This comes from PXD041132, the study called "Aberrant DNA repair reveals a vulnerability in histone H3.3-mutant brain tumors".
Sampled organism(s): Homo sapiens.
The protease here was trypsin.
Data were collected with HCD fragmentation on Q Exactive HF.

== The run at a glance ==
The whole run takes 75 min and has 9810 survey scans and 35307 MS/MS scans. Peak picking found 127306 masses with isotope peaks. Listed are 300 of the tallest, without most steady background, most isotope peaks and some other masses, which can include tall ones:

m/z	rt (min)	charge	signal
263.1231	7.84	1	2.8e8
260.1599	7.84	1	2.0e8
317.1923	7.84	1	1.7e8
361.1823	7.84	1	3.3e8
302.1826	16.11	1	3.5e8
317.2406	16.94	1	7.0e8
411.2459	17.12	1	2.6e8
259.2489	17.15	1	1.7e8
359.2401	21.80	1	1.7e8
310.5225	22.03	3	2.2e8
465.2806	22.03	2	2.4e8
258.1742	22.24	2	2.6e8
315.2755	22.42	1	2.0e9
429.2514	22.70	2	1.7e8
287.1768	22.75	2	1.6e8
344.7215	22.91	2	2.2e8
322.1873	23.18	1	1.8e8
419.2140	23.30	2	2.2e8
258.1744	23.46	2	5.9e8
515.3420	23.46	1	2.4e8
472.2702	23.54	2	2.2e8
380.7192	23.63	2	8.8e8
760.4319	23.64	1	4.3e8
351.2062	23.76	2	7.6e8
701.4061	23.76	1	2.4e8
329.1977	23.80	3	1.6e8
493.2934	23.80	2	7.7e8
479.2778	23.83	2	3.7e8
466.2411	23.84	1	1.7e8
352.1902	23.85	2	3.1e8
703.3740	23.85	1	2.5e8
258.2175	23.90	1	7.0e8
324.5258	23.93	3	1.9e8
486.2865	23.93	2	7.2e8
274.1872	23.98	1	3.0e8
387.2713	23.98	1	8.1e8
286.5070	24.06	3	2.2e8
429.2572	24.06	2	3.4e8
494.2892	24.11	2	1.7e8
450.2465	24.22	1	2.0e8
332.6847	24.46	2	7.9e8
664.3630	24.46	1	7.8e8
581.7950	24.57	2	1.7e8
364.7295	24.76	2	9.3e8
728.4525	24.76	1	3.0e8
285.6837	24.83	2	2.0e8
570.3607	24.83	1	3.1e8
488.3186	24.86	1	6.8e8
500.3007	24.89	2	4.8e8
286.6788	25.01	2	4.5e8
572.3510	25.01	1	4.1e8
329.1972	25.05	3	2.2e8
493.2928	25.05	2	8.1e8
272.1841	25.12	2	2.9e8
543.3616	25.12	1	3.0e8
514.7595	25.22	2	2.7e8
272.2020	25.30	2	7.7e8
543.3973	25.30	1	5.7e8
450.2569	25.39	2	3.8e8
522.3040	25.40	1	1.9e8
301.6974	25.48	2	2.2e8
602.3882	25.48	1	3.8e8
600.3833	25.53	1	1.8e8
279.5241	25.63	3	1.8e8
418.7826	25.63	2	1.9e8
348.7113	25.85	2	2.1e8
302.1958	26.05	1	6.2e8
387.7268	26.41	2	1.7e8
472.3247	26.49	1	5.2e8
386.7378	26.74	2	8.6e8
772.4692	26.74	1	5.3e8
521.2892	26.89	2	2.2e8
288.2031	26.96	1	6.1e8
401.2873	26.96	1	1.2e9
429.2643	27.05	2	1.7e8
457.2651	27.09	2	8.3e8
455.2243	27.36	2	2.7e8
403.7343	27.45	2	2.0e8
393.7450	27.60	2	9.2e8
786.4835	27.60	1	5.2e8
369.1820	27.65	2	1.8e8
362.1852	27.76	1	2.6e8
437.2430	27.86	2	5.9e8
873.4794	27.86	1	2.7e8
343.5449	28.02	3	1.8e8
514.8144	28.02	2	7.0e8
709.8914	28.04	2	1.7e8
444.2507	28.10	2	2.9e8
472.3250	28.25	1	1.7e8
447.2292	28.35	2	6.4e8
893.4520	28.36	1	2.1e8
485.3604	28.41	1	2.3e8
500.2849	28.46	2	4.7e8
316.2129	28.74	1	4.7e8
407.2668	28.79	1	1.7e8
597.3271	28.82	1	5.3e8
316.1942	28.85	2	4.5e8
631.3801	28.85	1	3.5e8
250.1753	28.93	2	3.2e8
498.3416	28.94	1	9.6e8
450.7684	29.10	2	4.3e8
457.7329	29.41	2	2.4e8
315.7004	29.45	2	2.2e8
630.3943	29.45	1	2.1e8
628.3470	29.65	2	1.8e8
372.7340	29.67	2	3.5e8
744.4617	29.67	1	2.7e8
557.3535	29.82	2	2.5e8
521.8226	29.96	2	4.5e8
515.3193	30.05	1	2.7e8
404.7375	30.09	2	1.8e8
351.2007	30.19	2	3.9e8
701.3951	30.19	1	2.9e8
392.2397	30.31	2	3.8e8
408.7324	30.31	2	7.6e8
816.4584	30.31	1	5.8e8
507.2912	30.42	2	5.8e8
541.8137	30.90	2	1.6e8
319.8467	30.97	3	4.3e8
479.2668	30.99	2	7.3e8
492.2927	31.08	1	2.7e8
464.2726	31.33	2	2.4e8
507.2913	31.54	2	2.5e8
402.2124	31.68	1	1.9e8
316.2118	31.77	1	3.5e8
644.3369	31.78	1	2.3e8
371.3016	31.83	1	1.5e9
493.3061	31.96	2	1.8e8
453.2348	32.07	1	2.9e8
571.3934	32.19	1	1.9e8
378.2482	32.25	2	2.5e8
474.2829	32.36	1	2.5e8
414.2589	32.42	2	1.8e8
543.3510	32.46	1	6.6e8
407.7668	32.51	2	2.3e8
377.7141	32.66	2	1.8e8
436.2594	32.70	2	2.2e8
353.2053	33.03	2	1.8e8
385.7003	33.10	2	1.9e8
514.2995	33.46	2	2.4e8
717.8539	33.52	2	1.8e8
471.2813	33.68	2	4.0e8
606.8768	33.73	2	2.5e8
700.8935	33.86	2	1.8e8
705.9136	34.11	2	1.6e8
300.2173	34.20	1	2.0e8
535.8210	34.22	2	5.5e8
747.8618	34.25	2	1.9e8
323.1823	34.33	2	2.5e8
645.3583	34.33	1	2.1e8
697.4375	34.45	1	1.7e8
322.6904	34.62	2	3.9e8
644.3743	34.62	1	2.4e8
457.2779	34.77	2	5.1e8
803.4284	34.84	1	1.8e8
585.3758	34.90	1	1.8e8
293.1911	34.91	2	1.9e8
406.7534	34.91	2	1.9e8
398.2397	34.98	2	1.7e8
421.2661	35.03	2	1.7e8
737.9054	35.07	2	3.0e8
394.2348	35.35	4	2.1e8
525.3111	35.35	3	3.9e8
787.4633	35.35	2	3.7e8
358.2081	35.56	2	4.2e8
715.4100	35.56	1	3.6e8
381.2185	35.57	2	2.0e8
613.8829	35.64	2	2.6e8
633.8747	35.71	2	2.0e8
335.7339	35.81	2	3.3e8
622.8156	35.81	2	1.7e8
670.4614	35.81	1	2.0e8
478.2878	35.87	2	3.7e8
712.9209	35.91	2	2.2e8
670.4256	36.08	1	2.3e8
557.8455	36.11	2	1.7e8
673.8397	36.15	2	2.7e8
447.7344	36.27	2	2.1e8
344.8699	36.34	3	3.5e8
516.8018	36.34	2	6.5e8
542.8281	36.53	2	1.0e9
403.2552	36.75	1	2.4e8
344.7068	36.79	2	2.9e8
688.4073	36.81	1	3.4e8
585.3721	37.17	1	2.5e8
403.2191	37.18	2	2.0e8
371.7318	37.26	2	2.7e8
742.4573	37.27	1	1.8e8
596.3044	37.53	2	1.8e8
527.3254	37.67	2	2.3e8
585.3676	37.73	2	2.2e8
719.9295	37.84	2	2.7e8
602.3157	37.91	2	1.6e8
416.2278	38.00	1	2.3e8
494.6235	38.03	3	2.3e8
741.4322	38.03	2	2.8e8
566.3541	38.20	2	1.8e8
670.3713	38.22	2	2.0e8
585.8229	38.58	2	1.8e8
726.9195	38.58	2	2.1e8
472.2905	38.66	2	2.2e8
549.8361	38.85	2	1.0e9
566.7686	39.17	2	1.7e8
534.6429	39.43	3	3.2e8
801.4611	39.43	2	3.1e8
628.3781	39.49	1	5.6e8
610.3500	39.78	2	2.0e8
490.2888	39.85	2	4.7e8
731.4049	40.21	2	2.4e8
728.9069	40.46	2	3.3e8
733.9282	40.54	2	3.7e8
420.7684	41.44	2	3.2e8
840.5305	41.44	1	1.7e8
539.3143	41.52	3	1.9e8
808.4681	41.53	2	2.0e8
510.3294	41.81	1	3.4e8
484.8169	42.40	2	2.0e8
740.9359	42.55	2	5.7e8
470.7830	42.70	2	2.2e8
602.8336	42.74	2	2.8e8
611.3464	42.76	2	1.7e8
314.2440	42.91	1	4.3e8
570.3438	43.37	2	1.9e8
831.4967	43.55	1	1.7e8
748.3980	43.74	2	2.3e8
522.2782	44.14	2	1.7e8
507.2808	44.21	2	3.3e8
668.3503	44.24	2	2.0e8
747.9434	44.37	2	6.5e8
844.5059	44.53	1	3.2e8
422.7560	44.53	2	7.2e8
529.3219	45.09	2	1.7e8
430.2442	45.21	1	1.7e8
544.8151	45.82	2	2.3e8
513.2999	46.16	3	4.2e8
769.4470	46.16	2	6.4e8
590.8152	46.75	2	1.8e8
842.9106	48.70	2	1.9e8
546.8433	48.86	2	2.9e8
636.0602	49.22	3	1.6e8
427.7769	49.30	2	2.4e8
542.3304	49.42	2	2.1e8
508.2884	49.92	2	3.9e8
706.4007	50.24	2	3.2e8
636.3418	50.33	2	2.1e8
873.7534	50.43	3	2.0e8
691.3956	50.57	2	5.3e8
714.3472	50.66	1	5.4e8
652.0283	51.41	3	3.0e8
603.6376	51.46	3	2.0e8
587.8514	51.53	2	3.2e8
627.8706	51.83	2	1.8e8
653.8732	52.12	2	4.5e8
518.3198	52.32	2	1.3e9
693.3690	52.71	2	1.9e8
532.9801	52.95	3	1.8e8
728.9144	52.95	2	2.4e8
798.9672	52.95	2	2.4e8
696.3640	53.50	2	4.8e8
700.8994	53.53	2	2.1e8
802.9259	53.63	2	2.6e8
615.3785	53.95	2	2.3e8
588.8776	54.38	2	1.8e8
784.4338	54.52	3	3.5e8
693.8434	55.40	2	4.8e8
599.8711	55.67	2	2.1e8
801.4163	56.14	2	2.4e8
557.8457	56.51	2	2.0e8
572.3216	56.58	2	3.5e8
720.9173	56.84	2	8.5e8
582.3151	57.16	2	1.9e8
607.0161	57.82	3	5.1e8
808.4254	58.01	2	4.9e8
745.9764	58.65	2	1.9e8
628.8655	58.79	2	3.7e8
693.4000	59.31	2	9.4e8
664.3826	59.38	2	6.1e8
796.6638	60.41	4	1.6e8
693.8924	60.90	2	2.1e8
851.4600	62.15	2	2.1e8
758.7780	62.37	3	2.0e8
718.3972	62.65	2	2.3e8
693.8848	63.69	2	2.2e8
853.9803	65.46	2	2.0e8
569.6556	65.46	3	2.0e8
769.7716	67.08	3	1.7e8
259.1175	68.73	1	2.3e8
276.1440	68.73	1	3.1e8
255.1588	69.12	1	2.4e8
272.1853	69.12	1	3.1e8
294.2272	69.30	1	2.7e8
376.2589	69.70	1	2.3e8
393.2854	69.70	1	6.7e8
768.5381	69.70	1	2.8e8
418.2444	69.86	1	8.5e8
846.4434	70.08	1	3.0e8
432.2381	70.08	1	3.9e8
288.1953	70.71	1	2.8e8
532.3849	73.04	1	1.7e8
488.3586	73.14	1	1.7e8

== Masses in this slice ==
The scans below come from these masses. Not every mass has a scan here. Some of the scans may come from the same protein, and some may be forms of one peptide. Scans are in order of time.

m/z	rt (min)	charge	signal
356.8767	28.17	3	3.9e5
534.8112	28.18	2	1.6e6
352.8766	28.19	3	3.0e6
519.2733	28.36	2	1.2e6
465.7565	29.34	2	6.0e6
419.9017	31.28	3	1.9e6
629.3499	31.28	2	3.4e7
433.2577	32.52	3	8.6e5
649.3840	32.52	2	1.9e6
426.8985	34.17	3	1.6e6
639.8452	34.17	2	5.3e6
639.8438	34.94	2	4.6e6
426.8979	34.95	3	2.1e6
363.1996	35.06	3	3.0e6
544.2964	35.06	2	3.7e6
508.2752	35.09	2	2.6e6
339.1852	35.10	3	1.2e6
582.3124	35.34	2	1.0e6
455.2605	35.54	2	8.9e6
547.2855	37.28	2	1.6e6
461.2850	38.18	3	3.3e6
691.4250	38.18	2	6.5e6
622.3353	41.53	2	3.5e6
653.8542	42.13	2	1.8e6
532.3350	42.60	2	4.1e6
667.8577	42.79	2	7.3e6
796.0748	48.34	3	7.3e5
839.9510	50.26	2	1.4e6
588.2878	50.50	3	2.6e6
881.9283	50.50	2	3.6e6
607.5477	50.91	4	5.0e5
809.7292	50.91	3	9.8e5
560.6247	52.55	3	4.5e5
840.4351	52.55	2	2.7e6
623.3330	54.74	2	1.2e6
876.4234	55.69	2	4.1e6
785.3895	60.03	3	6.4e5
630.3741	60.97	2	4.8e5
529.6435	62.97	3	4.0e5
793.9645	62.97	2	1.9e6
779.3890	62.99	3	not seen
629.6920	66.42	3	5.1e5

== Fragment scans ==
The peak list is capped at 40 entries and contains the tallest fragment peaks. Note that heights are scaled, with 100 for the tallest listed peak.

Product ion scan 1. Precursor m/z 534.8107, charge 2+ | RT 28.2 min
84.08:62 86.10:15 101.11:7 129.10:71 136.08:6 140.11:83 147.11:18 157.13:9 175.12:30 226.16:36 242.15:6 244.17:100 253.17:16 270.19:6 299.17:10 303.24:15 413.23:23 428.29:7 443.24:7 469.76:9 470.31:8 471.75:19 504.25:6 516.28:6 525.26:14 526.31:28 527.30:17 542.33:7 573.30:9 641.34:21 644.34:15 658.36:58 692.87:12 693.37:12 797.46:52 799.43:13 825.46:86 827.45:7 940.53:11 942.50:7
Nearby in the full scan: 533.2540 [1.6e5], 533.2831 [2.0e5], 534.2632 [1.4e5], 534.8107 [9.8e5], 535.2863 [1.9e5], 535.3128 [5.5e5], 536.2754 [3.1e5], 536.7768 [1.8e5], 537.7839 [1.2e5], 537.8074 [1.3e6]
Sequences that fit:
1. LRQENK[Propionyl]PK | 90%
From: Abscission/NoCut checkpoint regulator (ZFYVE19, Q96K21)
Interpreted peaks:
84.08 immonium K-NH3
86.10 immonium L/I
101.11 immonium K
129.10 y1-H2O
147.11 y1
226.16 y2-H2O
244.17 y2
253.17 b2-NH3
270.19 b2
413.23 b6^2+
428.29 y3
469.76 y7-NH3^2+
525.26 internal-ENK[Propionyl]P
527.30 b4
542.33 y4
641.34 b5
797.46 a6
799.43 y6
825.46 b6

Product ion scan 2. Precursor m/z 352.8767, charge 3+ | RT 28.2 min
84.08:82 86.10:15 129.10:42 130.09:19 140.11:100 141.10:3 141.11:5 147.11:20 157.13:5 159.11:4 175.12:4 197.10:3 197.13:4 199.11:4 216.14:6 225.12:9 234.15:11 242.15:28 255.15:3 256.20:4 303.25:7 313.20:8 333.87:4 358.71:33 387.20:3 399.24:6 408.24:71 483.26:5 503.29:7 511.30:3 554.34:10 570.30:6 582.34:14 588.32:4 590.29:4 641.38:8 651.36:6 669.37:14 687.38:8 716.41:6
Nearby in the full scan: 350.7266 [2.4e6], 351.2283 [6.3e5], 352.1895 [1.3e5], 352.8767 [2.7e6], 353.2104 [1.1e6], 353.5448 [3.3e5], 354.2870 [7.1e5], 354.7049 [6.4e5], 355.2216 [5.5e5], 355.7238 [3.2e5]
Sequences that fit:
1. GK[Propionyl]VGRPTASK | 85%
2. none of these | 15%
From: Nuclear ubiquitous casein and cyclin-dependent kinase substrate 1 (NUCKS1, Q9H1E3)
Interpreted peaks:
84.08 immonium K-NH3
129.10 y1-H2O
130.09 y1-NH3
147.11 y1
216.14 y2-H2O
225.12 b2-NH3
234.15 y2
242.15 b2
313.20 internal-VGR
333.87 y9^3+
358.71 y7^2+
399.24 y8-H2O^2+
408.24 y8^2+
503.29 y5
554.34 b5
641.38 y6-H2O
716.41 y7

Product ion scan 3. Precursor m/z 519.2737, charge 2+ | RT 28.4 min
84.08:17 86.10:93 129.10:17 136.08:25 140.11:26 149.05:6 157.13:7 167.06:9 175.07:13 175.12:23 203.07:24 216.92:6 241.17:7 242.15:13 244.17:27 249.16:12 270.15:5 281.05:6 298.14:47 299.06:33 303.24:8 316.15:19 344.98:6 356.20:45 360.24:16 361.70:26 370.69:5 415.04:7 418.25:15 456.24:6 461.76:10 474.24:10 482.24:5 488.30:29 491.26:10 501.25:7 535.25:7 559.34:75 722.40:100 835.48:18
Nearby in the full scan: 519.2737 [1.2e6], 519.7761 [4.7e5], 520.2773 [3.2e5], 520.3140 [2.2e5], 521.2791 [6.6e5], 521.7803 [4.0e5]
Sequences that fit:
1. DSLYAQGKR | 99%
From: Large ribosomal subunit protein eL42 (RPL36A, P83881)
Interpreted peaks:
84.08 immonium K-NH3
86.10 immonium L/I
136.08 immonium Y
175.07 a2
175.12 y1
203.07 b2
298.14 b3-H2O
316.15 b3
360.24 y3
361.70 y6^2+
418.25 y7^2+
461.76 y8^2+
488.30 y4
559.34 y5
722.40 y6
835.48 y7

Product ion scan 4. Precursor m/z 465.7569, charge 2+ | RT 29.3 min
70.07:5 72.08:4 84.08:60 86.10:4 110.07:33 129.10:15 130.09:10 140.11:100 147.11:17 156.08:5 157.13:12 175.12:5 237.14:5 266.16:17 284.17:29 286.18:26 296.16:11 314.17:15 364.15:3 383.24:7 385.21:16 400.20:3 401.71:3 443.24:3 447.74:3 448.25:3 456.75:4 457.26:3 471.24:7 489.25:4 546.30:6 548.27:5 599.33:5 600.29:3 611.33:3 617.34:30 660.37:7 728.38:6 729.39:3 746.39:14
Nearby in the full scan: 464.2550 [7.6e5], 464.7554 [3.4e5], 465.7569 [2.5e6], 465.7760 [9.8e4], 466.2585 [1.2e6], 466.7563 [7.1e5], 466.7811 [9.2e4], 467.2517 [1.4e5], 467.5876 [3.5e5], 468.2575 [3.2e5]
Sequences that fit:
1. K[Propionyl]EAYVHK | 80%
2. [Propionyl]-KEAYVHK | 10%
From: Protein mago nashi homolog 2 (MAGOHB, Q96A72) (or a close relative)
Interpreted peaks under the best match:
72.08 immonium V
84.08 immonium K-NH3
110.07 immonium H
129.10 y1-H2O
130.09 y1-NH3
147.11 y1
157.13 a1
237.14 internal-VH
266.16 y2-H2O
284.17 y2
286.18 a2
296.16 b2-H2O
314.17 b2
364.15 internal-EAY
383.24 y3
385.21 b3
400.20 internal-YVH
456.75 p-H2O^2+
471.24 internal-AYVH
546.30 y4
548.27 b4
617.34 y5
728.38 y6-H2O
746.39 y6

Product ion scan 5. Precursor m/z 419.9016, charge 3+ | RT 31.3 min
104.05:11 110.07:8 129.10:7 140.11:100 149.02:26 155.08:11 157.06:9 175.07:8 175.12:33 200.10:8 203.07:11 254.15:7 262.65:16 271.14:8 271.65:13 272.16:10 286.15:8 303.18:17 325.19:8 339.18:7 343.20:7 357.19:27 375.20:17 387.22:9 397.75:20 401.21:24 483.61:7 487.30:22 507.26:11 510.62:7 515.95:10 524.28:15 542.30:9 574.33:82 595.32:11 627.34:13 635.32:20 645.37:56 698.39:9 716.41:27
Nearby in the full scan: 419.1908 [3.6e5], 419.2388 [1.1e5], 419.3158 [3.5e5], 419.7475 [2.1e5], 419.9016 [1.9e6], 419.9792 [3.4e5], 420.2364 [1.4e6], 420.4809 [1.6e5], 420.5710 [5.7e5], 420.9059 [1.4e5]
Sequences that fit:
1. QAASK[Propionyl]AASK[Propionyl]QR | 90%
From: Nuclear ubiquitous casein and cyclin-dependent kinase substrate 1 (NUCKS1, Q9H1E3)
Interpreted peaks:
175.12 y1
200.10 b2
254.15 internal-SK[Propionyl]-H2O
262.65 b5-H2O^2+
271.14 b3
271.65 b5^2+
272.16 internal-SK[Propionyl]
286.15 y2-NH3
303.18 y2
325.19 internal-ASK[Propionyl]-H2O
343.20 internal-ASK[Propionyl]
487.30 y3
524.28 b5-H2O
542.30 b5
574.33 y4
595.32 b6-H2O
645.37 y5
698.39 y6-H2O
716.41 y6

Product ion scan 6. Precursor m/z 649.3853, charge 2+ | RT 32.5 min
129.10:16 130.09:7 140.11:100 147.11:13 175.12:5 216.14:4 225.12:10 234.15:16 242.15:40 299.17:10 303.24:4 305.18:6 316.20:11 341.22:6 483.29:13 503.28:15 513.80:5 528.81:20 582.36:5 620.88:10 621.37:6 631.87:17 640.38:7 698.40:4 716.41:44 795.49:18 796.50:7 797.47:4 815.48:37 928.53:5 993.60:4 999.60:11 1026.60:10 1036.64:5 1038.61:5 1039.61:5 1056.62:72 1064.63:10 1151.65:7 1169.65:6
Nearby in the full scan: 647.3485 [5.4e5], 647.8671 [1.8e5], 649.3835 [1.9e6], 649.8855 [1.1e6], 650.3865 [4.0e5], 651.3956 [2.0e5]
Relative to scan 2, the neutral mass is about 241.15 Da heavier. The peaks in common include scan 2's b2, y1, y2, y5 and y7. Shifted by that mass, divided by the ion's charge: that scan's b5 to 795.49 (b7 here), y8^2+ to 528.81 (y10^2+ here).
Sequences that fit:
1. GK[Propionyl]GK[Propionyl]VGRPTASK | 90%
From: Nuclear ubiquitous casein and cyclin-dependent kinase substrate 1 (NUCKS1, Q9H1E3)
Interpreted peaks:
129.10 y1-H2O
130.09 y1-NH3
147.11 y1
216.14 y2-H2O
225.12 b2-NH3
234.15 y2
242.15 b2
299.17 b3
305.18 y3
341.22 internal-GK[Propionyl]V
483.29 b4
503.28 y5
528.81 y10^2+
582.36 b5
620.88 y11^2+
621.37 b6-H2O
640.38 p-H2O^2+
698.40 y7-H2O
716.41 y7
795.49 b7
797.47 y8-H2O
815.48 y8
993.60 b9
999.60 y9
1038.61 y10-H2O
1039.61 y10-H2O isotope
1056.62 y10
1064.63 b10
1151.65 b11

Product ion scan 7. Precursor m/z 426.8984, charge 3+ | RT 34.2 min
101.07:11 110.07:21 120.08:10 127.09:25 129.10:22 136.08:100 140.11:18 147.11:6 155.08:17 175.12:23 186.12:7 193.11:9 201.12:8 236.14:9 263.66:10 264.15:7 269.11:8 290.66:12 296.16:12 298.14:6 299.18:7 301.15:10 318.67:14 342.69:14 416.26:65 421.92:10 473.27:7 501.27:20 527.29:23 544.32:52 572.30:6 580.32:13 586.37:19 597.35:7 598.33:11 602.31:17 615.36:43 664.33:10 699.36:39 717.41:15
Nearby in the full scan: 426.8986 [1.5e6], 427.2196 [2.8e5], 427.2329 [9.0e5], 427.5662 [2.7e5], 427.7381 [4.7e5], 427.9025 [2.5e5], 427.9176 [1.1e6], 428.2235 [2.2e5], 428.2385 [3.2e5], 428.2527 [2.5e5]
Sequences that fit:
1. GKDSLYAQGK[Propionyl]R | 90%
From: Large ribosomal subunit protein eL42 (RPL36A, P83881)
Interpreted peaks:
101.07 immonium Q
136.08 immonium Y
175.12 y1
186.12 b2
201.12 internal-SL
264.15 y4-NH3^2+
301.15 b3
416.26 y3
473.27 a5
501.27 b5
527.29 y4-NH3
544.32 y4
598.33 y5-NH3
615.36 y5
664.33 b6

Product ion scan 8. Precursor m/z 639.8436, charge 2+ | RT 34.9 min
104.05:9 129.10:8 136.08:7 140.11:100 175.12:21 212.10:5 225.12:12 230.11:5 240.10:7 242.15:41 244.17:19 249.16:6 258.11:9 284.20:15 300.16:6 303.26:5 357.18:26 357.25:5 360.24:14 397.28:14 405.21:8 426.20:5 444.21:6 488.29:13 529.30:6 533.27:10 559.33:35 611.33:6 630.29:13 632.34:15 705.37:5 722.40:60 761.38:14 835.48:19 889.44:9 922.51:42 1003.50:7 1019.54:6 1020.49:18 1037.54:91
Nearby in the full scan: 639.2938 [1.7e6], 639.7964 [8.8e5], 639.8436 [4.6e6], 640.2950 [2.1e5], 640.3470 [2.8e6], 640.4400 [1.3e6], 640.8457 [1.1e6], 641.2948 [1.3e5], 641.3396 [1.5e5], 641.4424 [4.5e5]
Relative to scan 3, this peptide measures about 241.14 Da heavier. Shared peaks include that scan's y1, y3, y4, y5, y6 and y7. Shifted by that mass: that scan's b2 to 444.21 (b4 here).
Sequences that fit:
1. GK[Propionyl]DSLYAQGKR | 90%
From: Large ribosomal subunit protein eL42 (RPL36A, P83881)
Interpreted peaks:
136.08 immonium Y
175.12 y1
225.12 b2-NH3
242.15 b2
300.16 internal-K[Propionyl]D
357.18 b3
360.24 y3
426.20 b4-H2O
444.21 b4
488.29 y4
559.33 y5
611.33 y10^2+
705.37 y6-NH3
722.40 y6
835.48 y7
922.51 y8
1019.54 y9-H2O
1037.54 y9

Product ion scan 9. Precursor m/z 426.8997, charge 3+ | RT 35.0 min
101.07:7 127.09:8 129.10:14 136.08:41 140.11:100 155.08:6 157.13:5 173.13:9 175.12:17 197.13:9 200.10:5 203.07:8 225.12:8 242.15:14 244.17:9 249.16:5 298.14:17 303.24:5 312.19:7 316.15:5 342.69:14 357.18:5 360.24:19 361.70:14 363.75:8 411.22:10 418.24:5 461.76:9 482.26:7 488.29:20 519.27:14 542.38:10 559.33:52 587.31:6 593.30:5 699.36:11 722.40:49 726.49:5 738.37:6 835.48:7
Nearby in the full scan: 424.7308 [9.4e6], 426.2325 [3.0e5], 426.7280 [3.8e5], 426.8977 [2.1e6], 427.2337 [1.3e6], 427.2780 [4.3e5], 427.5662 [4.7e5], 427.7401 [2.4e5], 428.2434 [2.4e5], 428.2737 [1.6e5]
The same neutral mass as scan 8, in a different charge state and at about the same time. Recurring here: that scan's b2, b3, y1, y3, y4, y5, y6 and y7.
Sequences that fit:
1. GK[Propionyl]DSLYAQGKR | 90%
From: Large ribosomal subunit protein eL42 (RPL36A, P83881)
Interpreted peaks:
101.07 immonium Q
136.08 immonium Y
175.12 y1
200.10 internal-AQ
203.07 internal-DS
225.12 b2-NH3
242.15 b2
298.14 internal-DSL-H2O
316.15 internal-DSL
357.18 b3
360.24 y3
361.70 y6^2+
418.24 y7^2+
461.76 y8^2+
488.29 y4
519.27 y9^2+
559.33 y5
722.40 y6
835.48 y7

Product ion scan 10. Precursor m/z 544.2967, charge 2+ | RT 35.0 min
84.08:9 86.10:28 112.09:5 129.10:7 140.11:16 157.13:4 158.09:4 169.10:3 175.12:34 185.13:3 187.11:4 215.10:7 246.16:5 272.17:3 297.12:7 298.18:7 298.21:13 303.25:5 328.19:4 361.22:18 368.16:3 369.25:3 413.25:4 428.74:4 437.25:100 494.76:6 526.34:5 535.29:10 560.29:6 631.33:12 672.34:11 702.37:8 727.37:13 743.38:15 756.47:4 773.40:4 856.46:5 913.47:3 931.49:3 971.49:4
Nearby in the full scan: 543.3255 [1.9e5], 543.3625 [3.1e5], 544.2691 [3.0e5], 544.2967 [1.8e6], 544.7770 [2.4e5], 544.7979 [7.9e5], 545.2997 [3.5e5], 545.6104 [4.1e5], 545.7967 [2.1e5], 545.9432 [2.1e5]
Sequences that fit:
1. VDIAGRDVSR | 99%
From: Beta-centractin (ACTR1B, P42025)
Interpreted peaks:
86.10 immonium L/I
112.09 immonium R-NH3
157.13 internal-IA-CO
158.09 y1-NH3
175.12 y1
185.13 internal-IA
187.11 a2
215.10 b2
328.19 b3
361.22 y3
428.74 y8-NH3^2+
437.25 y8^2+
494.76 y9^2+
535.29 p-H2O^2+
672.34 y6-NH3
727.37 b7
743.38 y7-NH3
856.46 y8-NH3
913.47 b9
971.49 y9-NH3

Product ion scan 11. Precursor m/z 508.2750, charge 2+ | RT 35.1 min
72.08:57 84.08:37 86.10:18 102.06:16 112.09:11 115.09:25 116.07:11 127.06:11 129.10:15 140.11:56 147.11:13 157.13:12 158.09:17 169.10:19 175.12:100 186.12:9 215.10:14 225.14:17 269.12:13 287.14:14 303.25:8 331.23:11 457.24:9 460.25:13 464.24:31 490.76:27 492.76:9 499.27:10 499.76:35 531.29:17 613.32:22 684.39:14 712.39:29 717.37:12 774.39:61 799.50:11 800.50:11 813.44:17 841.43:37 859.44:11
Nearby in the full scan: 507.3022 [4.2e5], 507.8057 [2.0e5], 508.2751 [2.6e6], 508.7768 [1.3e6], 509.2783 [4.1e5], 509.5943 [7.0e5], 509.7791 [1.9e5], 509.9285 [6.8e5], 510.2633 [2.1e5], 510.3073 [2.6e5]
Sequences that fit:
1. AR[Methyl]GWAGVER | 90%
From: UPF0696 protein C11orf68 (C11orf68, Q9H3H3)
Interpreted peaks:
72.08 immonium V
102.06 immonium E
112.09 immonium R-NH3
158.09 y1-NH3
175.12 y1
225.14 b2-NH3
287.14 y2-NH3
460.25 y4
464.24 y8-NH3^2+
499.27 p-H2O^2+
499.76 p-NH3^2+
531.29 y5
613.32 b6
684.39 a7
712.39 b7
717.37 y6
774.39 y7
813.44 a8
841.43 b8

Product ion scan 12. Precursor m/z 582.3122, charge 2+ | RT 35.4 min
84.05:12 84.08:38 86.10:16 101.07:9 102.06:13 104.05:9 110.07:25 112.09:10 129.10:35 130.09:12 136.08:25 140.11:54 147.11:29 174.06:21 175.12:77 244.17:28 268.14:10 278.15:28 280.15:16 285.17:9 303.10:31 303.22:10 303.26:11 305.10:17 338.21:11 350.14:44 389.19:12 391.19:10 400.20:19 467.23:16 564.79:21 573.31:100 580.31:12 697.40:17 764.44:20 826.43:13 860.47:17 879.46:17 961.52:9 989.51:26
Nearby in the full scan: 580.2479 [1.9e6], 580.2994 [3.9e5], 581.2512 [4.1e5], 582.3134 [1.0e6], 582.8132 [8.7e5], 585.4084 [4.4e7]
Sequences that fit:
1. QRDK[Propionyl]LYER | 90%
From: Transcriptional regulator protein Pur-beta (PURB, Q96QR8)
Interpreted peaks:
84.05 immonium E-H2O
86.10 immonium L/I
101.07 a1
102.06 immonium E
112.09 immonium R-NH3
136.08 immonium Y
175.12 y1
268.14 b2-NH3
285.17 b2
400.20 b3
467.23 y3
573.31 p-H2O^2+
580.31 y4
697.40 b5
764.44 y5
860.47 b6
879.46 y6
961.52 a7
989.51 b7

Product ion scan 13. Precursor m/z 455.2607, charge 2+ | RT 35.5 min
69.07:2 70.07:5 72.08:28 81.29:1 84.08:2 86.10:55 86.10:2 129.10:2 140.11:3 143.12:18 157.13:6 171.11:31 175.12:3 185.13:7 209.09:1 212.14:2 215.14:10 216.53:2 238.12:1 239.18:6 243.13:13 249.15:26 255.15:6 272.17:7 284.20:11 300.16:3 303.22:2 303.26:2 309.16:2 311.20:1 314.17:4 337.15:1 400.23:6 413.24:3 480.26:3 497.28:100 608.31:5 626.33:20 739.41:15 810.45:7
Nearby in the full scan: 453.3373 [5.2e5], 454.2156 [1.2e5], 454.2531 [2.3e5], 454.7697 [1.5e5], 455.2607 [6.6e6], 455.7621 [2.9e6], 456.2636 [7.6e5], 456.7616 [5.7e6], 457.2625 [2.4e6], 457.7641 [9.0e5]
Sequences that fit:
1. VAIEPGAPR | 99%
From: Sorbitol dehydrogenase (SORD, Q00796)
Interpreted peaks:
70.07 immonium P
72.08 immonium V
86.10 immonium L/I
143.12 a2
157.13 internal-AI-CO
171.11 b2
175.12 y1
185.13 internal-AI
215.14 internal-IE-CO
243.13 internal-IE
249.15 y5^2+
255.15 y2-NH3
272.17 y2
284.20 b3
314.17 internal-AIE
400.23 y4
413.24 b4
480.26 y5-NH3
497.28 y5
608.31 y6-H2O
626.33 y6
739.41 y7
810.45 y8

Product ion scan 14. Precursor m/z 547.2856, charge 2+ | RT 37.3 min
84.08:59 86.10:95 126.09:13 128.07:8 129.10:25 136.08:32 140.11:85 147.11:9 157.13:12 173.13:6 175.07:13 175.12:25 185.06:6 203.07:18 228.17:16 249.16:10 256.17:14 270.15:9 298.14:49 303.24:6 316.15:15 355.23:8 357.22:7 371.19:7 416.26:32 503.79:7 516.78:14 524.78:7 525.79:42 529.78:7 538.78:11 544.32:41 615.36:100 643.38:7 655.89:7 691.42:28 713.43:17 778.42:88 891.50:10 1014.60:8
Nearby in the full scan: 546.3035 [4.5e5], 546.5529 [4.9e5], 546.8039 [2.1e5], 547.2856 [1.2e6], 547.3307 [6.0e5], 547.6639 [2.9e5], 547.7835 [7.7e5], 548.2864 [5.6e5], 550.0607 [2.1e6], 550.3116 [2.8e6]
Relative to scan 3, the neutral mass is about 56.02 Da heavier. Shared peaks include scan 3's b2, b3 and y1. Moved by the same mass: that scan's y3 to 416.26, y4 to 544.32, y5 to 615.36, y6 to 778.42, y7 to 891.50.
Sequences that fit:
1. DSLYAQGK[Propionyl]R | 90%
From: Large ribosomal subunit protein eL42 (RPL36A, P83881)
Interpreted peaks:
86.10 immonium L/I
136.08 immonium Y
175.07 a2
175.12 y1
185.06 b2-H2O
203.07 b2
298.14 b3-H2O
316.15 b3
416.26 y3
544.32 y4
615.36 y5
778.42 y6
891.50 y7

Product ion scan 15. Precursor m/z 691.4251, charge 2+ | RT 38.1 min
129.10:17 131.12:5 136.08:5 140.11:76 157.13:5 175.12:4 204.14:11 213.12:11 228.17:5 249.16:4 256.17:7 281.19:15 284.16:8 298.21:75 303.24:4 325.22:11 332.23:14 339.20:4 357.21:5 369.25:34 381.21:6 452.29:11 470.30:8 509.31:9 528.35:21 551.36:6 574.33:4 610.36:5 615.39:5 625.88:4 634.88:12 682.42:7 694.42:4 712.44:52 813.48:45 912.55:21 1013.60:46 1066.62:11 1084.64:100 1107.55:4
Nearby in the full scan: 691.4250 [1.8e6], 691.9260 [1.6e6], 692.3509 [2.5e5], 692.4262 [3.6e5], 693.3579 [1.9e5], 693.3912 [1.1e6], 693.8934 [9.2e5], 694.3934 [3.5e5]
Sequences that fit:
1. LK[Propionyl]ATVTPSPVKGK | 90%
From: Nuclear ubiquitous casein and cyclin-dependent kinase substrate 1 (NUCKS1, Q9H1E3)
Interpreted peaks:
129.10 y1-H2O
204.14 y2
228.17 internal-VK
256.17 internal-K[Propionyl]A
281.19 b2-NH3
284.16 internal-SPV
298.21 b2
325.22 internal-PVK
332.23 y3
339.20 internal-K[Propionyl]AT-H2O
357.21 internal-K[Propionyl]AT
369.25 b3
381.21 internal-PSPV
452.29 b4-H2O
470.30 b4
509.31 internal-PSPVK
528.35 y5
551.36 b5-H2O
615.39 y6
625.88 y12-H2O^2+
634.88 y12^2+
682.42 p-H2O^2+
694.42 y7-H2O
712.44 y7
813.48 y8
912.55 y9
1013.60 y10
1066.62 y11-H2O
1084.64 y11

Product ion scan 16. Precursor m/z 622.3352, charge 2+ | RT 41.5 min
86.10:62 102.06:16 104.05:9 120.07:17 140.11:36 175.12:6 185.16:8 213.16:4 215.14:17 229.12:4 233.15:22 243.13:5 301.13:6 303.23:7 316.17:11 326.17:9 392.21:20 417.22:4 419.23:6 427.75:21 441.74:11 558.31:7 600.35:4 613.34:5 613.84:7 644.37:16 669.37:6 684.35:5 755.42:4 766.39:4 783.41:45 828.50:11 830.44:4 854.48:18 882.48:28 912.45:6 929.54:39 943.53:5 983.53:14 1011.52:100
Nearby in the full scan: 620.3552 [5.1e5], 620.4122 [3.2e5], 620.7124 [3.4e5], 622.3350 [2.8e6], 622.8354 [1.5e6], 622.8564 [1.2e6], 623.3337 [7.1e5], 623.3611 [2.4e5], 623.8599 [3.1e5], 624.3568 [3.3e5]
Sequences that fit:
1. VLDRANNVELT | 99%
From: UPF0696 protein C11orf68 (C11orf68, Q9H3H3)
Interpreted peaks:
86.10 immonium L/I
102.06 y1-H2O
120.07 y1
185.16 a2
213.16 b2
215.14 y2-H2O
229.12 internal-LD
233.15 y2
243.13 internal-EL
392.21 b7^2+
441.74 b8^2+
669.37 b6
755.42 a7
766.39 b7-NH3
783.41 b7
854.48 a8
882.48 b8
983.53 a9
1011.52 b9

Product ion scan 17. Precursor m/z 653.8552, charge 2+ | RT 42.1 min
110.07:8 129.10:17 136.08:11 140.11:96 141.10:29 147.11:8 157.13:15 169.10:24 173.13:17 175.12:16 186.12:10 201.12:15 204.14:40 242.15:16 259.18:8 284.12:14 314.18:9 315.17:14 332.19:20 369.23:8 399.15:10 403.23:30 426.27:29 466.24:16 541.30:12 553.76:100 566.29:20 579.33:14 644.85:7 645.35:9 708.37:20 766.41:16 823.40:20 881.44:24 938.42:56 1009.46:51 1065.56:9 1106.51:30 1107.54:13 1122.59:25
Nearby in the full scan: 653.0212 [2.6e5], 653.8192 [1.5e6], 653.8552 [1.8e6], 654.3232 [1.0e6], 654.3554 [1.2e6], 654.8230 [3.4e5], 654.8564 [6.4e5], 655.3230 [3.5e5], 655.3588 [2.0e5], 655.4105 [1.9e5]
Sequences that fit:
1. K[Propionyl]GK[Propionyl]DSLYAQGK | 80%
2. [Propionyl]-KGK[Propionyl]DSLYAQGK | 10%
From: Large ribosomal subunit protein eL42 (RPL36A, P83881)
Interpreted peaks under the best match:
129.10 y1-H2O
136.08 immonium Y
147.11 y1
157.13 a1
186.12 y2-H2O
204.14 y2
242.15 b2
314.18 y3-H2O
315.17 y3-NH3
332.19 y3
403.23 y4
426.27 b3
541.30 b4
566.29 y5
644.85 p-H2O^2+
645.35 p-NH3^2+
766.41 y7
881.44 y8
1065.56 y9
1122.59 y10

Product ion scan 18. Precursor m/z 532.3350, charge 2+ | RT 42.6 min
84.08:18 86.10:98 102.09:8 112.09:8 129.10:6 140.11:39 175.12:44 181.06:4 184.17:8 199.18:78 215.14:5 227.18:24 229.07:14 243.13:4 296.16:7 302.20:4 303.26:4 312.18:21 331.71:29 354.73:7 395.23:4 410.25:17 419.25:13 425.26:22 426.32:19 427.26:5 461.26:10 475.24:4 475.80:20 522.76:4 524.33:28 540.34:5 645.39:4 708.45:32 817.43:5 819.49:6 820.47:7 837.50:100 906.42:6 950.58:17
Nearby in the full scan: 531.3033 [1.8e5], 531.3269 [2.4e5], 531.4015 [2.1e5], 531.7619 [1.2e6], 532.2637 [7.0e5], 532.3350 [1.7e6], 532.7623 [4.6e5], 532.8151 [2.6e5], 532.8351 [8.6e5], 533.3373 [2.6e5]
Sequences that fit:
1. LIELIGHIR | 95%
From: Major facilitator superfamily domain-containing protein 6 (MFSD6, Q6ZSS7)
Interpreted peaks:
86.10 immonium L/I
112.09 immonium R-NH3
175.12 y1
199.18 a2
215.14 internal-IE-CO
227.18 b2
243.13 internal-IE
354.73 y6^2+
410.25 y7-H2O^2+
419.25 y7^2+
425.26 y3
475.80 y8^2+
708.45 y6
819.49 y7-H2O
820.47 y7-NH3
837.50 y7
950.58 y8

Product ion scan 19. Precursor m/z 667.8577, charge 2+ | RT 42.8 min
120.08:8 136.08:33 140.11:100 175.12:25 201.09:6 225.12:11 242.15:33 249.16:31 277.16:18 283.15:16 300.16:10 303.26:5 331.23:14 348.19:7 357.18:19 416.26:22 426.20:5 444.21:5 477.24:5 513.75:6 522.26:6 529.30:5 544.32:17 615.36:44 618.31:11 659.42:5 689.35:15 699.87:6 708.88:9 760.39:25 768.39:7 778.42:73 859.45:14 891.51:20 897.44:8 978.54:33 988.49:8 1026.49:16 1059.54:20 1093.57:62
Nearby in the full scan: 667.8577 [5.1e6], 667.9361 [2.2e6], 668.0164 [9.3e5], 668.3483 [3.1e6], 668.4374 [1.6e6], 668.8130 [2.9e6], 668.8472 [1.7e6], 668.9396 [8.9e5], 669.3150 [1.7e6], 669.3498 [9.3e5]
Relative to scan 9, the neutral mass is about 56.02 Da heavier. Recurring here: that scan's b2, b3 and y1. Moved by the same mass: that scan's y3 to 416.26, y4 to 544.32, y5 to 615.36, y6 to 778.42, y7 to 891.51.
Sequences that fit:
1. GK[Propionyl]DSLYAQGK[Propionyl]R | 90%
From: Large ribosomal subunit protein eL42 (RPL36A, P83881)
Interpreted peaks:
136.08 immonium Y
175.12 y1
225.12 b2-NH3
242.15 b2
249.16 internal-LY-CO
277.16 internal-LY
300.16 internal-K[Propionyl]D
348.19 internal-LYA
357.18 b3
416.26 y3
426.20 b4-H2O
444.21 b4
544.32 y4
615.36 y5
778.42 y6
891.51 y7
978.54 y8
1093.57 y9

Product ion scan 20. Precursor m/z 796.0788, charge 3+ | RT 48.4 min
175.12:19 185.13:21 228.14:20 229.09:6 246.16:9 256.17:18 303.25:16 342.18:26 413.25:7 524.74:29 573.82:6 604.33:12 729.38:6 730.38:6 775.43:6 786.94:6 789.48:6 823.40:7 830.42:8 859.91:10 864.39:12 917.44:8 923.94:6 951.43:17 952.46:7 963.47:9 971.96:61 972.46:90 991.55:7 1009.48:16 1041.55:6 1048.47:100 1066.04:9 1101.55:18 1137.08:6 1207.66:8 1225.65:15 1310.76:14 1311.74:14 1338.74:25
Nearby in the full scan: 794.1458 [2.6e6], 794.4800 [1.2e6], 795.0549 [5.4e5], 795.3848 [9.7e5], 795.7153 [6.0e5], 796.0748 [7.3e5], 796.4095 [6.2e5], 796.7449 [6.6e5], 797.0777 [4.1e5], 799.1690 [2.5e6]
Sequences that fit:
1. LAALK[Propionyl]DERQGSIPSTQEMEAR | 90%
From: Abscission/NoCut checkpoint regulator (ZFYVE19, Q96K21)
Interpreted peaks:
175.12 y1
185.13 b2
246.16 y2
256.17 b3
524.74 y9^2+
604.33 b11-H2O^2+
859.91 y15^2+
864.39 y7
917.44 y16^2+
951.43 y8
1009.48 y17^2+
1048.47 y9
1066.04 y18^2+
1101.55 y19^2+
1137.08 y20^2+
1207.66 b11-H2O
1225.65 b11
1338.74 b12

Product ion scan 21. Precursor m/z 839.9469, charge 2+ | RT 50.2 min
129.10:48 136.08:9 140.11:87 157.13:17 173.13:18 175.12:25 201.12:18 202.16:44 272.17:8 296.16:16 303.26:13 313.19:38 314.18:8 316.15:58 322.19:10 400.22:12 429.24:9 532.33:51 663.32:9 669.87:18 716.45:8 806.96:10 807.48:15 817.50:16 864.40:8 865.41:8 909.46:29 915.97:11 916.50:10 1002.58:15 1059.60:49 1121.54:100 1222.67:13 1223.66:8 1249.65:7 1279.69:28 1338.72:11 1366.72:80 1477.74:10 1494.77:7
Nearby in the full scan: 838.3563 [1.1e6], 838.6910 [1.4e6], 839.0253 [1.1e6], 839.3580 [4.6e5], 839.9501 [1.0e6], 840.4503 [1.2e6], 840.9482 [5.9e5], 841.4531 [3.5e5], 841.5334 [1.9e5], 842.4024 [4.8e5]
Sequences that fit:
1. K[Propionyl]QSGYGGQTK[Propionyl]PIFR | 85%
2. none of these | 15%
From: Large ribosomal subunit protein eL42 (RPL36A, P83881) (or a close relative)
Interpreted peaks:
136.08 immonium Y
157.13 a1
175.12 y1
296.16 b2-NH3
313.19 b2
322.19 y2
400.22 b3
532.33 y4
716.45 y5
817.50 y6
1002.58 y8
1059.60 y9
1222.67 y10
1279.69 y11
1366.72 y12
1477.74 y13-NH3
1494.77 y13

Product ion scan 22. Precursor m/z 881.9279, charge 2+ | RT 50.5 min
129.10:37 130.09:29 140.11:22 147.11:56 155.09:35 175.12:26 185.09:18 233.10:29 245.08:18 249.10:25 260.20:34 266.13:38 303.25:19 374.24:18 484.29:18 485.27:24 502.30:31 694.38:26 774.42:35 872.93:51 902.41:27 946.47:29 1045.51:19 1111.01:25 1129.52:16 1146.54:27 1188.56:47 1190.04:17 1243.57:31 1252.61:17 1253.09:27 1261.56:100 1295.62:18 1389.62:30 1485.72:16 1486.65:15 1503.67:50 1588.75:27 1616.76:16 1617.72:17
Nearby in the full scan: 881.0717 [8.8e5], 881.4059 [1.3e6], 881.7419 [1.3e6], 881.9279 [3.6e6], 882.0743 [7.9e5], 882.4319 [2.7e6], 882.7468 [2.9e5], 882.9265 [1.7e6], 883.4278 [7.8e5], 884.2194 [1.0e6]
Sequences that fit:
1. EMDEQIRLMDQNLK | 99%
From: Isoform 2 of Tropomyosin alpha-3 chain (TPM3, P06753-2) (or a close relative)
Interpreted peaks:
129.10 y1-H2O
130.09 y1-NH3
147.11 y1
233.10 a2
245.08 internal-DE
260.20 y2
374.24 y3
484.29 y4-H2O
485.27 y4-NH3
502.30 y4
694.38 y11^2+
872.93 p-H2O^2+
902.41 b7
1129.52 b9-NH3
1146.54 b9
1243.57 b10-H2O
1261.56 b10
1389.62 b11
1485.72 y12-NH3
1486.65 b12-NH3
1503.67 b12
1588.75 a13
1616.76 b13

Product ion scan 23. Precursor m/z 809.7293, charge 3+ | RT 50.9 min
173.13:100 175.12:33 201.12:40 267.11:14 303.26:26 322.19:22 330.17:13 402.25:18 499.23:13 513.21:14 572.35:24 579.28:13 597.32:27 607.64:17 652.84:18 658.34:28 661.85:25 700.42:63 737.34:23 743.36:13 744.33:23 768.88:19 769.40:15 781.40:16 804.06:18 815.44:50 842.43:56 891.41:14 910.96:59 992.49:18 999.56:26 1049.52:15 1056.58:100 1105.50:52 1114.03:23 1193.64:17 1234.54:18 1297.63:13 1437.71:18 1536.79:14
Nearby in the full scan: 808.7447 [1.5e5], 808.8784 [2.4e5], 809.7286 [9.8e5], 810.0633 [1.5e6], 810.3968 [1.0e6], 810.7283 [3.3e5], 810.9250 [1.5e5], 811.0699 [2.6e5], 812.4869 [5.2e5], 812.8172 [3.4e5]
Sequences that fit:
1. SLENYHFVDEHGK[Propionyl]DQGINIR | 90%
From: Clathrin interactor 1 (CLINT1, Q14677)
Interpreted peaks:
173.13 a2
175.12 y1
201.12 b2
267.11 internal-EH
330.17 b3
402.25 y3
499.23 internal-HFVD
572.35 y5
597.32 y10^2+
652.84 y11-H2O^2+
661.85 y11^2+
700.42 y6
744.33 b6
768.88 y13^2+
804.06 p-NH3^3+
815.44 y7
842.43 y14^2+
891.41 b7
910.96 y15^2+
992.49 y16^2+
999.56 y8
1049.52 y17^2+
1056.58 y9
1105.50 b9
1114.03 y18^2+
1193.64 y10
1234.54 b10
1437.71 y12
1536.79 y13

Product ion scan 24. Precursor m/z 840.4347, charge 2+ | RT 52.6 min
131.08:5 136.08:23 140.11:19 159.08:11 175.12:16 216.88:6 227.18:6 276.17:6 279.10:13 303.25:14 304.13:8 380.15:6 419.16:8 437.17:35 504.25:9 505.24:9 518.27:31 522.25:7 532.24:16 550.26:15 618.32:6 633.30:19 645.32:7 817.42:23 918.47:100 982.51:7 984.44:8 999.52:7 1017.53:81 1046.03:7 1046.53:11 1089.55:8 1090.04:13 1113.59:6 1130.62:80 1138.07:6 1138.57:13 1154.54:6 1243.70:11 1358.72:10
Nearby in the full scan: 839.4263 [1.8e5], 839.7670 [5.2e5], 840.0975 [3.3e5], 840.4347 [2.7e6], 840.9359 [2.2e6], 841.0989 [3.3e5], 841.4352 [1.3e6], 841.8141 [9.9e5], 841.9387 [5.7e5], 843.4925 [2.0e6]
Sequences that fit:
1. GTYDILVTK[Propionyl]DNQTR | 90%
From: cAMP-dependent protein kinase type II-alpha regulatory subunit (PRKAR2A, P13861)
Interpreted peaks:
131.08 a2
136.08 immonium Y
159.08 b2
175.12 y1
227.18 internal-IL
276.17 y2
279.10 internal-YD
304.13 b3-H2O
380.15 internal-TYD
419.16 b4-H2O
437.17 b4
518.27 y4
522.25 a5
532.24 b5-H2O
550.26 b5
633.30 y5
645.32 b6-H2O
817.42 y6
918.47 y7
999.52 y8-H2O
1017.53 y8
1113.59 y9-NH3
1130.62 y9
1243.70 y10
1358.72 y11

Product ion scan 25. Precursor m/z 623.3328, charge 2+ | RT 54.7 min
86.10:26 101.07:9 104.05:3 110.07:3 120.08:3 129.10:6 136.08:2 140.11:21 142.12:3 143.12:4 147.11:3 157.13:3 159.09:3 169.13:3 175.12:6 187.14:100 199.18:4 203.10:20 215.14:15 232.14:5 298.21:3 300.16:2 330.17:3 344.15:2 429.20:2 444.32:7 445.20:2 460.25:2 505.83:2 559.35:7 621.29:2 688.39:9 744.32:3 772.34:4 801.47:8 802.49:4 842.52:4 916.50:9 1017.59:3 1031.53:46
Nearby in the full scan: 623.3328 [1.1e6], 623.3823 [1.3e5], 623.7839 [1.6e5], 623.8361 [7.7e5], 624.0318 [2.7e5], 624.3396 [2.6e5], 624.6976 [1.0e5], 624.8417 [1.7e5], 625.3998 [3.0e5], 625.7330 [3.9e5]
Sequences that fit:
1. TIDDLEDK[Propionyl]LK | 90%
From: Isoform 2 of Tropomyosin alpha-3 chain (TPM3, P06753-2)
Interpreted peaks:
86.10 immonium L/I
129.10 y1-H2O
147.11 y1
187.14 a2
215.14 b2
298.21 internal-K[Propionyl]L
300.16 internal-DK[Propionyl]
330.17 b3
344.15 internal-IDD
429.20 internal-EDK[Propionyl]
444.32 y3
445.20 b4
559.35 y4
688.39 y5
801.47 y6
916.50 y7
1031.53 y8

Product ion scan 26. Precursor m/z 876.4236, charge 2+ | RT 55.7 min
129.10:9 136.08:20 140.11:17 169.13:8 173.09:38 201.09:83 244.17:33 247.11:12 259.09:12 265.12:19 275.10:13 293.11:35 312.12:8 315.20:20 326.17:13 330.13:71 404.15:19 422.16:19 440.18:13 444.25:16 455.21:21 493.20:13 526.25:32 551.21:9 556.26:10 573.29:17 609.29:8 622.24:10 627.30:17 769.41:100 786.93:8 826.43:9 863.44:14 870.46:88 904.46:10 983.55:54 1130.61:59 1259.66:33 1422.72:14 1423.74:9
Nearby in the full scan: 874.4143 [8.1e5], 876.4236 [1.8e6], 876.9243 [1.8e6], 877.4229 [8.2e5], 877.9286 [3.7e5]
Sequences that fit:
1. AEEYEFLTPVEEAPK | 99%
From: Rho GDP-dissociation inhibitor 1 (ARHGDIA, P52565)
Interpreted peaks:
129.10 y1-H2O
136.08 immonium Y
173.09 a2
201.09 b2
244.17 y2
259.09 internal-EE
265.12 internal-EY-CO
275.10 internal-EY-H2O
293.11 internal-EY
312.12 b3-H2O
315.20 y3
326.17 internal-PVE
330.13 b3
404.15 internal-EEY-H2O
422.16 internal-EEY
440.18 internal-YEF
444.25 y4
455.21 internal-PVEE
493.20 b4
526.25 internal-PVEEA
556.26 y5-NH3
573.29 y5
622.24 b5
769.41 y7
870.46 y8
983.55 y9
1130.61 y10
1259.66 y11
1422.72 y12

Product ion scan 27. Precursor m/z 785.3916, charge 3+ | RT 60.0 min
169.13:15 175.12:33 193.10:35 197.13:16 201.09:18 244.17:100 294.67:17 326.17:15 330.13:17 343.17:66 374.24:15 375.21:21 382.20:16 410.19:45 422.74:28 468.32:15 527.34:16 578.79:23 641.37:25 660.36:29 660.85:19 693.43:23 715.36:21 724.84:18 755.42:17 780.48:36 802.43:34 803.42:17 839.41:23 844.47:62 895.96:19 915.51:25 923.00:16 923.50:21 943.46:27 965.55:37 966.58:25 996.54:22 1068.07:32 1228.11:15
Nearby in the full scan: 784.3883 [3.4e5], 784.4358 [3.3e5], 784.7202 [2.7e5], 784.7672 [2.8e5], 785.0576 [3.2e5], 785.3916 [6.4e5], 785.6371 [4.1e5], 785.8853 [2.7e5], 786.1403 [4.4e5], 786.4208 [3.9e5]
Sequences that fit:
1. AEEYEFLTPVEEAPK[Propionyl]GM[Oxidation]LAR as its M+2 isotope | 40%
2. none of these | 60%
From: Rho GDP-dissociation inhibitor 1 (ARHGDIA, P52565), if the peptide is right
Interpreted peaks:
175.12 y1
201.09 b2
330.13 b3
422.74 y7^2+
578.79 y10-NH3^2+
844.47 y7
915.51 y8

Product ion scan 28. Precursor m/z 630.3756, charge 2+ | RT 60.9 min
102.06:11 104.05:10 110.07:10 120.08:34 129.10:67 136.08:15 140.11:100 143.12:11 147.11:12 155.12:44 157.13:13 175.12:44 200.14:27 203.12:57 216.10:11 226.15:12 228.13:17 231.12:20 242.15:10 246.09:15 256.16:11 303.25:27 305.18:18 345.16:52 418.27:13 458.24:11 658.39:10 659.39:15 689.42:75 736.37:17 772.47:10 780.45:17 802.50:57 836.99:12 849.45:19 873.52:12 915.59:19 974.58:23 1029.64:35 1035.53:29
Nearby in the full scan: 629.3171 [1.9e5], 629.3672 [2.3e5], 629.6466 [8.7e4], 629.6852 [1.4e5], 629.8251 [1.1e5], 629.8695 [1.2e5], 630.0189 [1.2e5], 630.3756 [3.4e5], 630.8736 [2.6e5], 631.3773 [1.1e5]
Sequences that fit:
1. VMNLISK[Propionyl]LSAK | 90%
From: Hsc70-interacting protein (ST13, P50502) (or a close relative)
Interpreted peaks:
104.05 immonium M
129.10 y1-H2O
147.11 y1
200.14 y2-H2O
203.12 a2
231.12 b2
305.18 y3
345.16 b3
418.27 y4
458.24 b4
689.42 y6
802.50 y7
915.59 y8
1029.64 y9

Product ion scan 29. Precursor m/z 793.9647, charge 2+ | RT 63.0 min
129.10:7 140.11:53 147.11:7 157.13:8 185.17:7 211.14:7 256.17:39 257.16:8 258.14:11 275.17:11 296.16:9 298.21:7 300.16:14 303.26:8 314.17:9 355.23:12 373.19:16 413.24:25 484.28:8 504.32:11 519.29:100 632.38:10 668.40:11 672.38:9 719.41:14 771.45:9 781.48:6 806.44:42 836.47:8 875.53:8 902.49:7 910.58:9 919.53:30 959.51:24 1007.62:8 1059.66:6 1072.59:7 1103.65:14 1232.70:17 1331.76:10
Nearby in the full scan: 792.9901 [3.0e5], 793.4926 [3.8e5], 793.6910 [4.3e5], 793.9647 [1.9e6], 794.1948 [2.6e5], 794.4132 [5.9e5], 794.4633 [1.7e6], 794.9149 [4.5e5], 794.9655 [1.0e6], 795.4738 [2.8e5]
Sequences that fit:
1. AAIVEK[Propionyl]LSSLPFQK | 90%
From: Nuclear transport factor 2 (NUTF2, P61970)
Interpreted peaks:
129.10 y1-H2O
147.11 y1
211.14 internal-LP
256.17 b3
258.14 y2-NH3
275.17 y2
296.16 internal-EK[Propionyl]-H2O
298.21 internal-K[Propionyl]L
314.17 internal-EK[Propionyl]
355.23 b4
373.19 internal-PFQ
413.24 internal-VEK[Propionyl]
484.28 b5
519.29 y4
632.38 y5
668.40 b6
719.41 y6
781.48 b7
806.44 y7
919.53 y8
1103.65 y9
1232.70 y10
1331.76 y11

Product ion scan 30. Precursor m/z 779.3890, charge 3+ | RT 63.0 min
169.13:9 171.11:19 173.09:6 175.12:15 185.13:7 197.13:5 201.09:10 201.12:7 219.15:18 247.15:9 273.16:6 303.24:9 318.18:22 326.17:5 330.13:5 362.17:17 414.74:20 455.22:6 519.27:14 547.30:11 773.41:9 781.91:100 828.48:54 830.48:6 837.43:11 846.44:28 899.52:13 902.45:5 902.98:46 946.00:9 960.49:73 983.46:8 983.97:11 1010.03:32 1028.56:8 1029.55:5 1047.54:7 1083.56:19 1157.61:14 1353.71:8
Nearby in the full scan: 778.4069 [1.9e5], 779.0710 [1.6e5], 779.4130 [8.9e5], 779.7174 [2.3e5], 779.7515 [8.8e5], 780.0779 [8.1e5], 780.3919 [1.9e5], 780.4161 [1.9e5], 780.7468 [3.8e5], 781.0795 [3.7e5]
Sequences that fit:
1. AEEYEFLTPVEEAPK[Propionyl]GMLAR | 40%
2. none of these | 60%
From: Rho GDP-dissociation inhibitor 1 (ARHGDIA, P52565), if the peptide is right
Interpreted peaks:
173.09 a2
175.12 y1
201.09 b2
326.17 internal-PVE
330.13 b3
414.74 y7^2+
455.22 internal-PVEE
547.30 y5
828.48 y7
899.52 y8
1028.56 y9
1157.61 y10

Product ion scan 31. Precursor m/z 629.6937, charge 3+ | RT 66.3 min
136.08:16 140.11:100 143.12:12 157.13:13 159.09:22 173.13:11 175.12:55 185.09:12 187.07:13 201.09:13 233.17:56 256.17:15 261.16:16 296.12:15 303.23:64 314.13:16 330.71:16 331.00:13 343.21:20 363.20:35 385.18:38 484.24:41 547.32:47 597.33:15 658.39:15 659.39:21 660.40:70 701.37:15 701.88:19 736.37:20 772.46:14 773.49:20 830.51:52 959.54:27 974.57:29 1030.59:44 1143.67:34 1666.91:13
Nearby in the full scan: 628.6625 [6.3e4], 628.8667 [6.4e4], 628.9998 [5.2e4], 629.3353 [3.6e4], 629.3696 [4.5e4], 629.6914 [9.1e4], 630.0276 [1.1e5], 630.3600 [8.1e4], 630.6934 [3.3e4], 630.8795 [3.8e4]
Sequences that fit:
1. LFPSEAVIAEGILK[Propionyl]STR | 90%
From: Amphoterin-induced protein 2 (AMIGO2, Q86SJ2)
Interpreted peaks:
175.12 y1
185.09 internal-PS
187.07 internal-EG
201.09 internal-EA
233.17 a2
261.16 b2
296.12 internal-PSE-H2O
314.13 internal-PSE
330.71 y5^2+
363.20 y3
385.18 internal-PSEA
484.24 internal-PSEAV
547.32 y4
597.33 internal-PSEAVI
660.40 y5
773.49 y6
830.51 y7
1030.59 y9
1143.67 y10

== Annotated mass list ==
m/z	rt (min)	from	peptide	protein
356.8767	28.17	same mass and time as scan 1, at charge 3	LRQENK[Propionyl]PK	ZFYVE19
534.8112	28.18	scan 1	LRQENK[Propionyl]PK	ZFYVE19
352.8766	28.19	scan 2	GK[Propionyl]VGRPTASK	NUCKS1
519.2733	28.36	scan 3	DSLYAQGKR	RPL36A
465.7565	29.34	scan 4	K[Propionyl]EAYVHK (site uncertain)	MAGOHB (or a close relative)
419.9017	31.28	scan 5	QAASK[Propionyl]AASK[Propionyl]QR	NUCKS1
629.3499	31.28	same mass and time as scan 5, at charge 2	QAASK[Propionyl]AASK[Propionyl]QR	NUCKS1
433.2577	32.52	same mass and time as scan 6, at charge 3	GK[Propionyl]GK[Propionyl]VGRPTASK	NUCKS1
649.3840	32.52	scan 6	GK[Propionyl]GK[Propionyl]VGRPTASK	NUCKS1
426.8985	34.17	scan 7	GKDSLYAQGK[Propionyl]R	RPL36A
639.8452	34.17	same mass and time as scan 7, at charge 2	GKDSLYAQGK[Propionyl]R	RPL36A
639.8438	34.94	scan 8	GK[Propionyl]DSLYAQGKR	RPL36A
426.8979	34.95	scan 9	GK[Propionyl]DSLYAQGKR	RPL36A
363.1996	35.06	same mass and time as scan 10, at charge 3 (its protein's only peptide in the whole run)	VDIAGRDVSR	ACTR1B (rests on one peptide)
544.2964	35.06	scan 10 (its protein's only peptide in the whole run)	VDIAGRDVSR	ACTR1B (rests on one peptide)
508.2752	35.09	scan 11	AR[Methyl]GWAGVER	C11orf68
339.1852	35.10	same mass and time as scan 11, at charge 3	AR[Methyl]GWAGVER	C11orf68
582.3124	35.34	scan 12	QRDK[Propionyl]LYER	PURB
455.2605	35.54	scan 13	VAIEPGAPR	SORD
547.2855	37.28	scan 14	DSLYAQGK[Propionyl]R	RPL36A
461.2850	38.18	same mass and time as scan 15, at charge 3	LK[Propionyl]ATVTPSPVKGK	NUCKS1
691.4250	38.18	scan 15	LK[Propionyl]ATVTPSPVKGK	NUCKS1
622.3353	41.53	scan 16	VLDRANNVELT	C11orf68
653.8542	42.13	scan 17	K[Propionyl]GK[Propionyl]DSLYAQGK (site uncertain)	RPL36A
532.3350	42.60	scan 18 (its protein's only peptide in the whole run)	LIELIGHIR	MFSD6 (rests on one peptide)
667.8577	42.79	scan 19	GK[Propionyl]DSLYAQGK[Propionyl]R	RPL36A
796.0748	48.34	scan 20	LAALK[Propionyl]DERQGSIPSTQEMEAR	ZFYVE19
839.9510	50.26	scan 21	K[Propionyl]QSGYGGQTK[Propionyl]PIFR	RPL36A (or a close relative)
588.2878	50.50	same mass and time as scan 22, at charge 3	EMDEQIRLMDQNLK	TPM3 (or a close relative)
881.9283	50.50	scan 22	EMDEQIRLMDQNLK	TPM3 (or a close relative)
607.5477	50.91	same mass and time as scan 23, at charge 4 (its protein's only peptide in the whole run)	SLENYHFVDEHGK[Propionyl]DQGINIR	CLINT1 (rests on one peptide)
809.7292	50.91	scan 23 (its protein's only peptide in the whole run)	SLENYHFVDEHGK[Propionyl]DQGINIR	CLINT1 (rests on one peptide)
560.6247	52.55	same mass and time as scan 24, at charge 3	GTYDILVTK[Propionyl]DNQTR	PRKAR2A
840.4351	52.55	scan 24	GTYDILVTK[Propionyl]DNQTR	PRKAR2A
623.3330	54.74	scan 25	TIDDLEDK[Propionyl]LK	TPM3
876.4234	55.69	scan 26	AEEYEFLTPVEEAPK	ARHGDIA
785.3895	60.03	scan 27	AEEYEFLTPVEEAPK[Propionyl]GM[Oxidation]LAR as its M+2 isotope (only a guess)	ARHGDIA, if the peptide is right
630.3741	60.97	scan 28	VMNLISK[Propionyl]LSAK	ST13 (or a close relative)
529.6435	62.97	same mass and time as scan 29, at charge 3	AAIVEK[Propionyl]LSSLPFQK	NUTF2
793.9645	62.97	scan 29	AAIVEK[Propionyl]LSSLPFQK	NUTF2
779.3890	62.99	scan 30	AEEYEFLTPVEEAPK[Propionyl]GMLAR (only a guess)	ARHGDIA, if the peptide is right
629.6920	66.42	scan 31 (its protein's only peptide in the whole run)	LFPSEAVIAEGILK[Propionyl]STR	AMIGO2 (rests on one peptide)

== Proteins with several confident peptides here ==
- Scans 1 and 20: 2 peptides of Abscission/NoCut checkpoint regulator (ZFYVE19, Q96K21). These scans cover residues 184-191 and 203-223 of its 471 residues.
- Scans 2, 5, 6 and 15: 4 peptides of Nuclear ubiquitous casein and cyclin-dependent kinase substrate 1 (NUCKS1, Q9H1E3). These scans cover residues 94-104 and 174-196 of its 243 residues.
- Scans 3, 7, 8, 9, 14, 17, 19 and 21: 4 peptides of Large ribosomal subunit protein eL42 (RPL36A, P83881). These scans cover residues 28-39 and 44-57 of its 106 residues. 1 of the peptides could also come from a close relative.
- Scans 11 and 16: 2 peptides of UPF0696 protein C11orf68 (C11orf68, Q9H3H3). These scans cover residues 28-36 and 282-292 of its 292 residues.
- Scans 22 and 25: 2 peptides of Isoform 2 of Tropomyosin alpha-3 chain (TPM3, P06753-2). These scans cover residues 156-169 and 216-225 of its 248 residues. 1 of the peptides could also come from a close relative.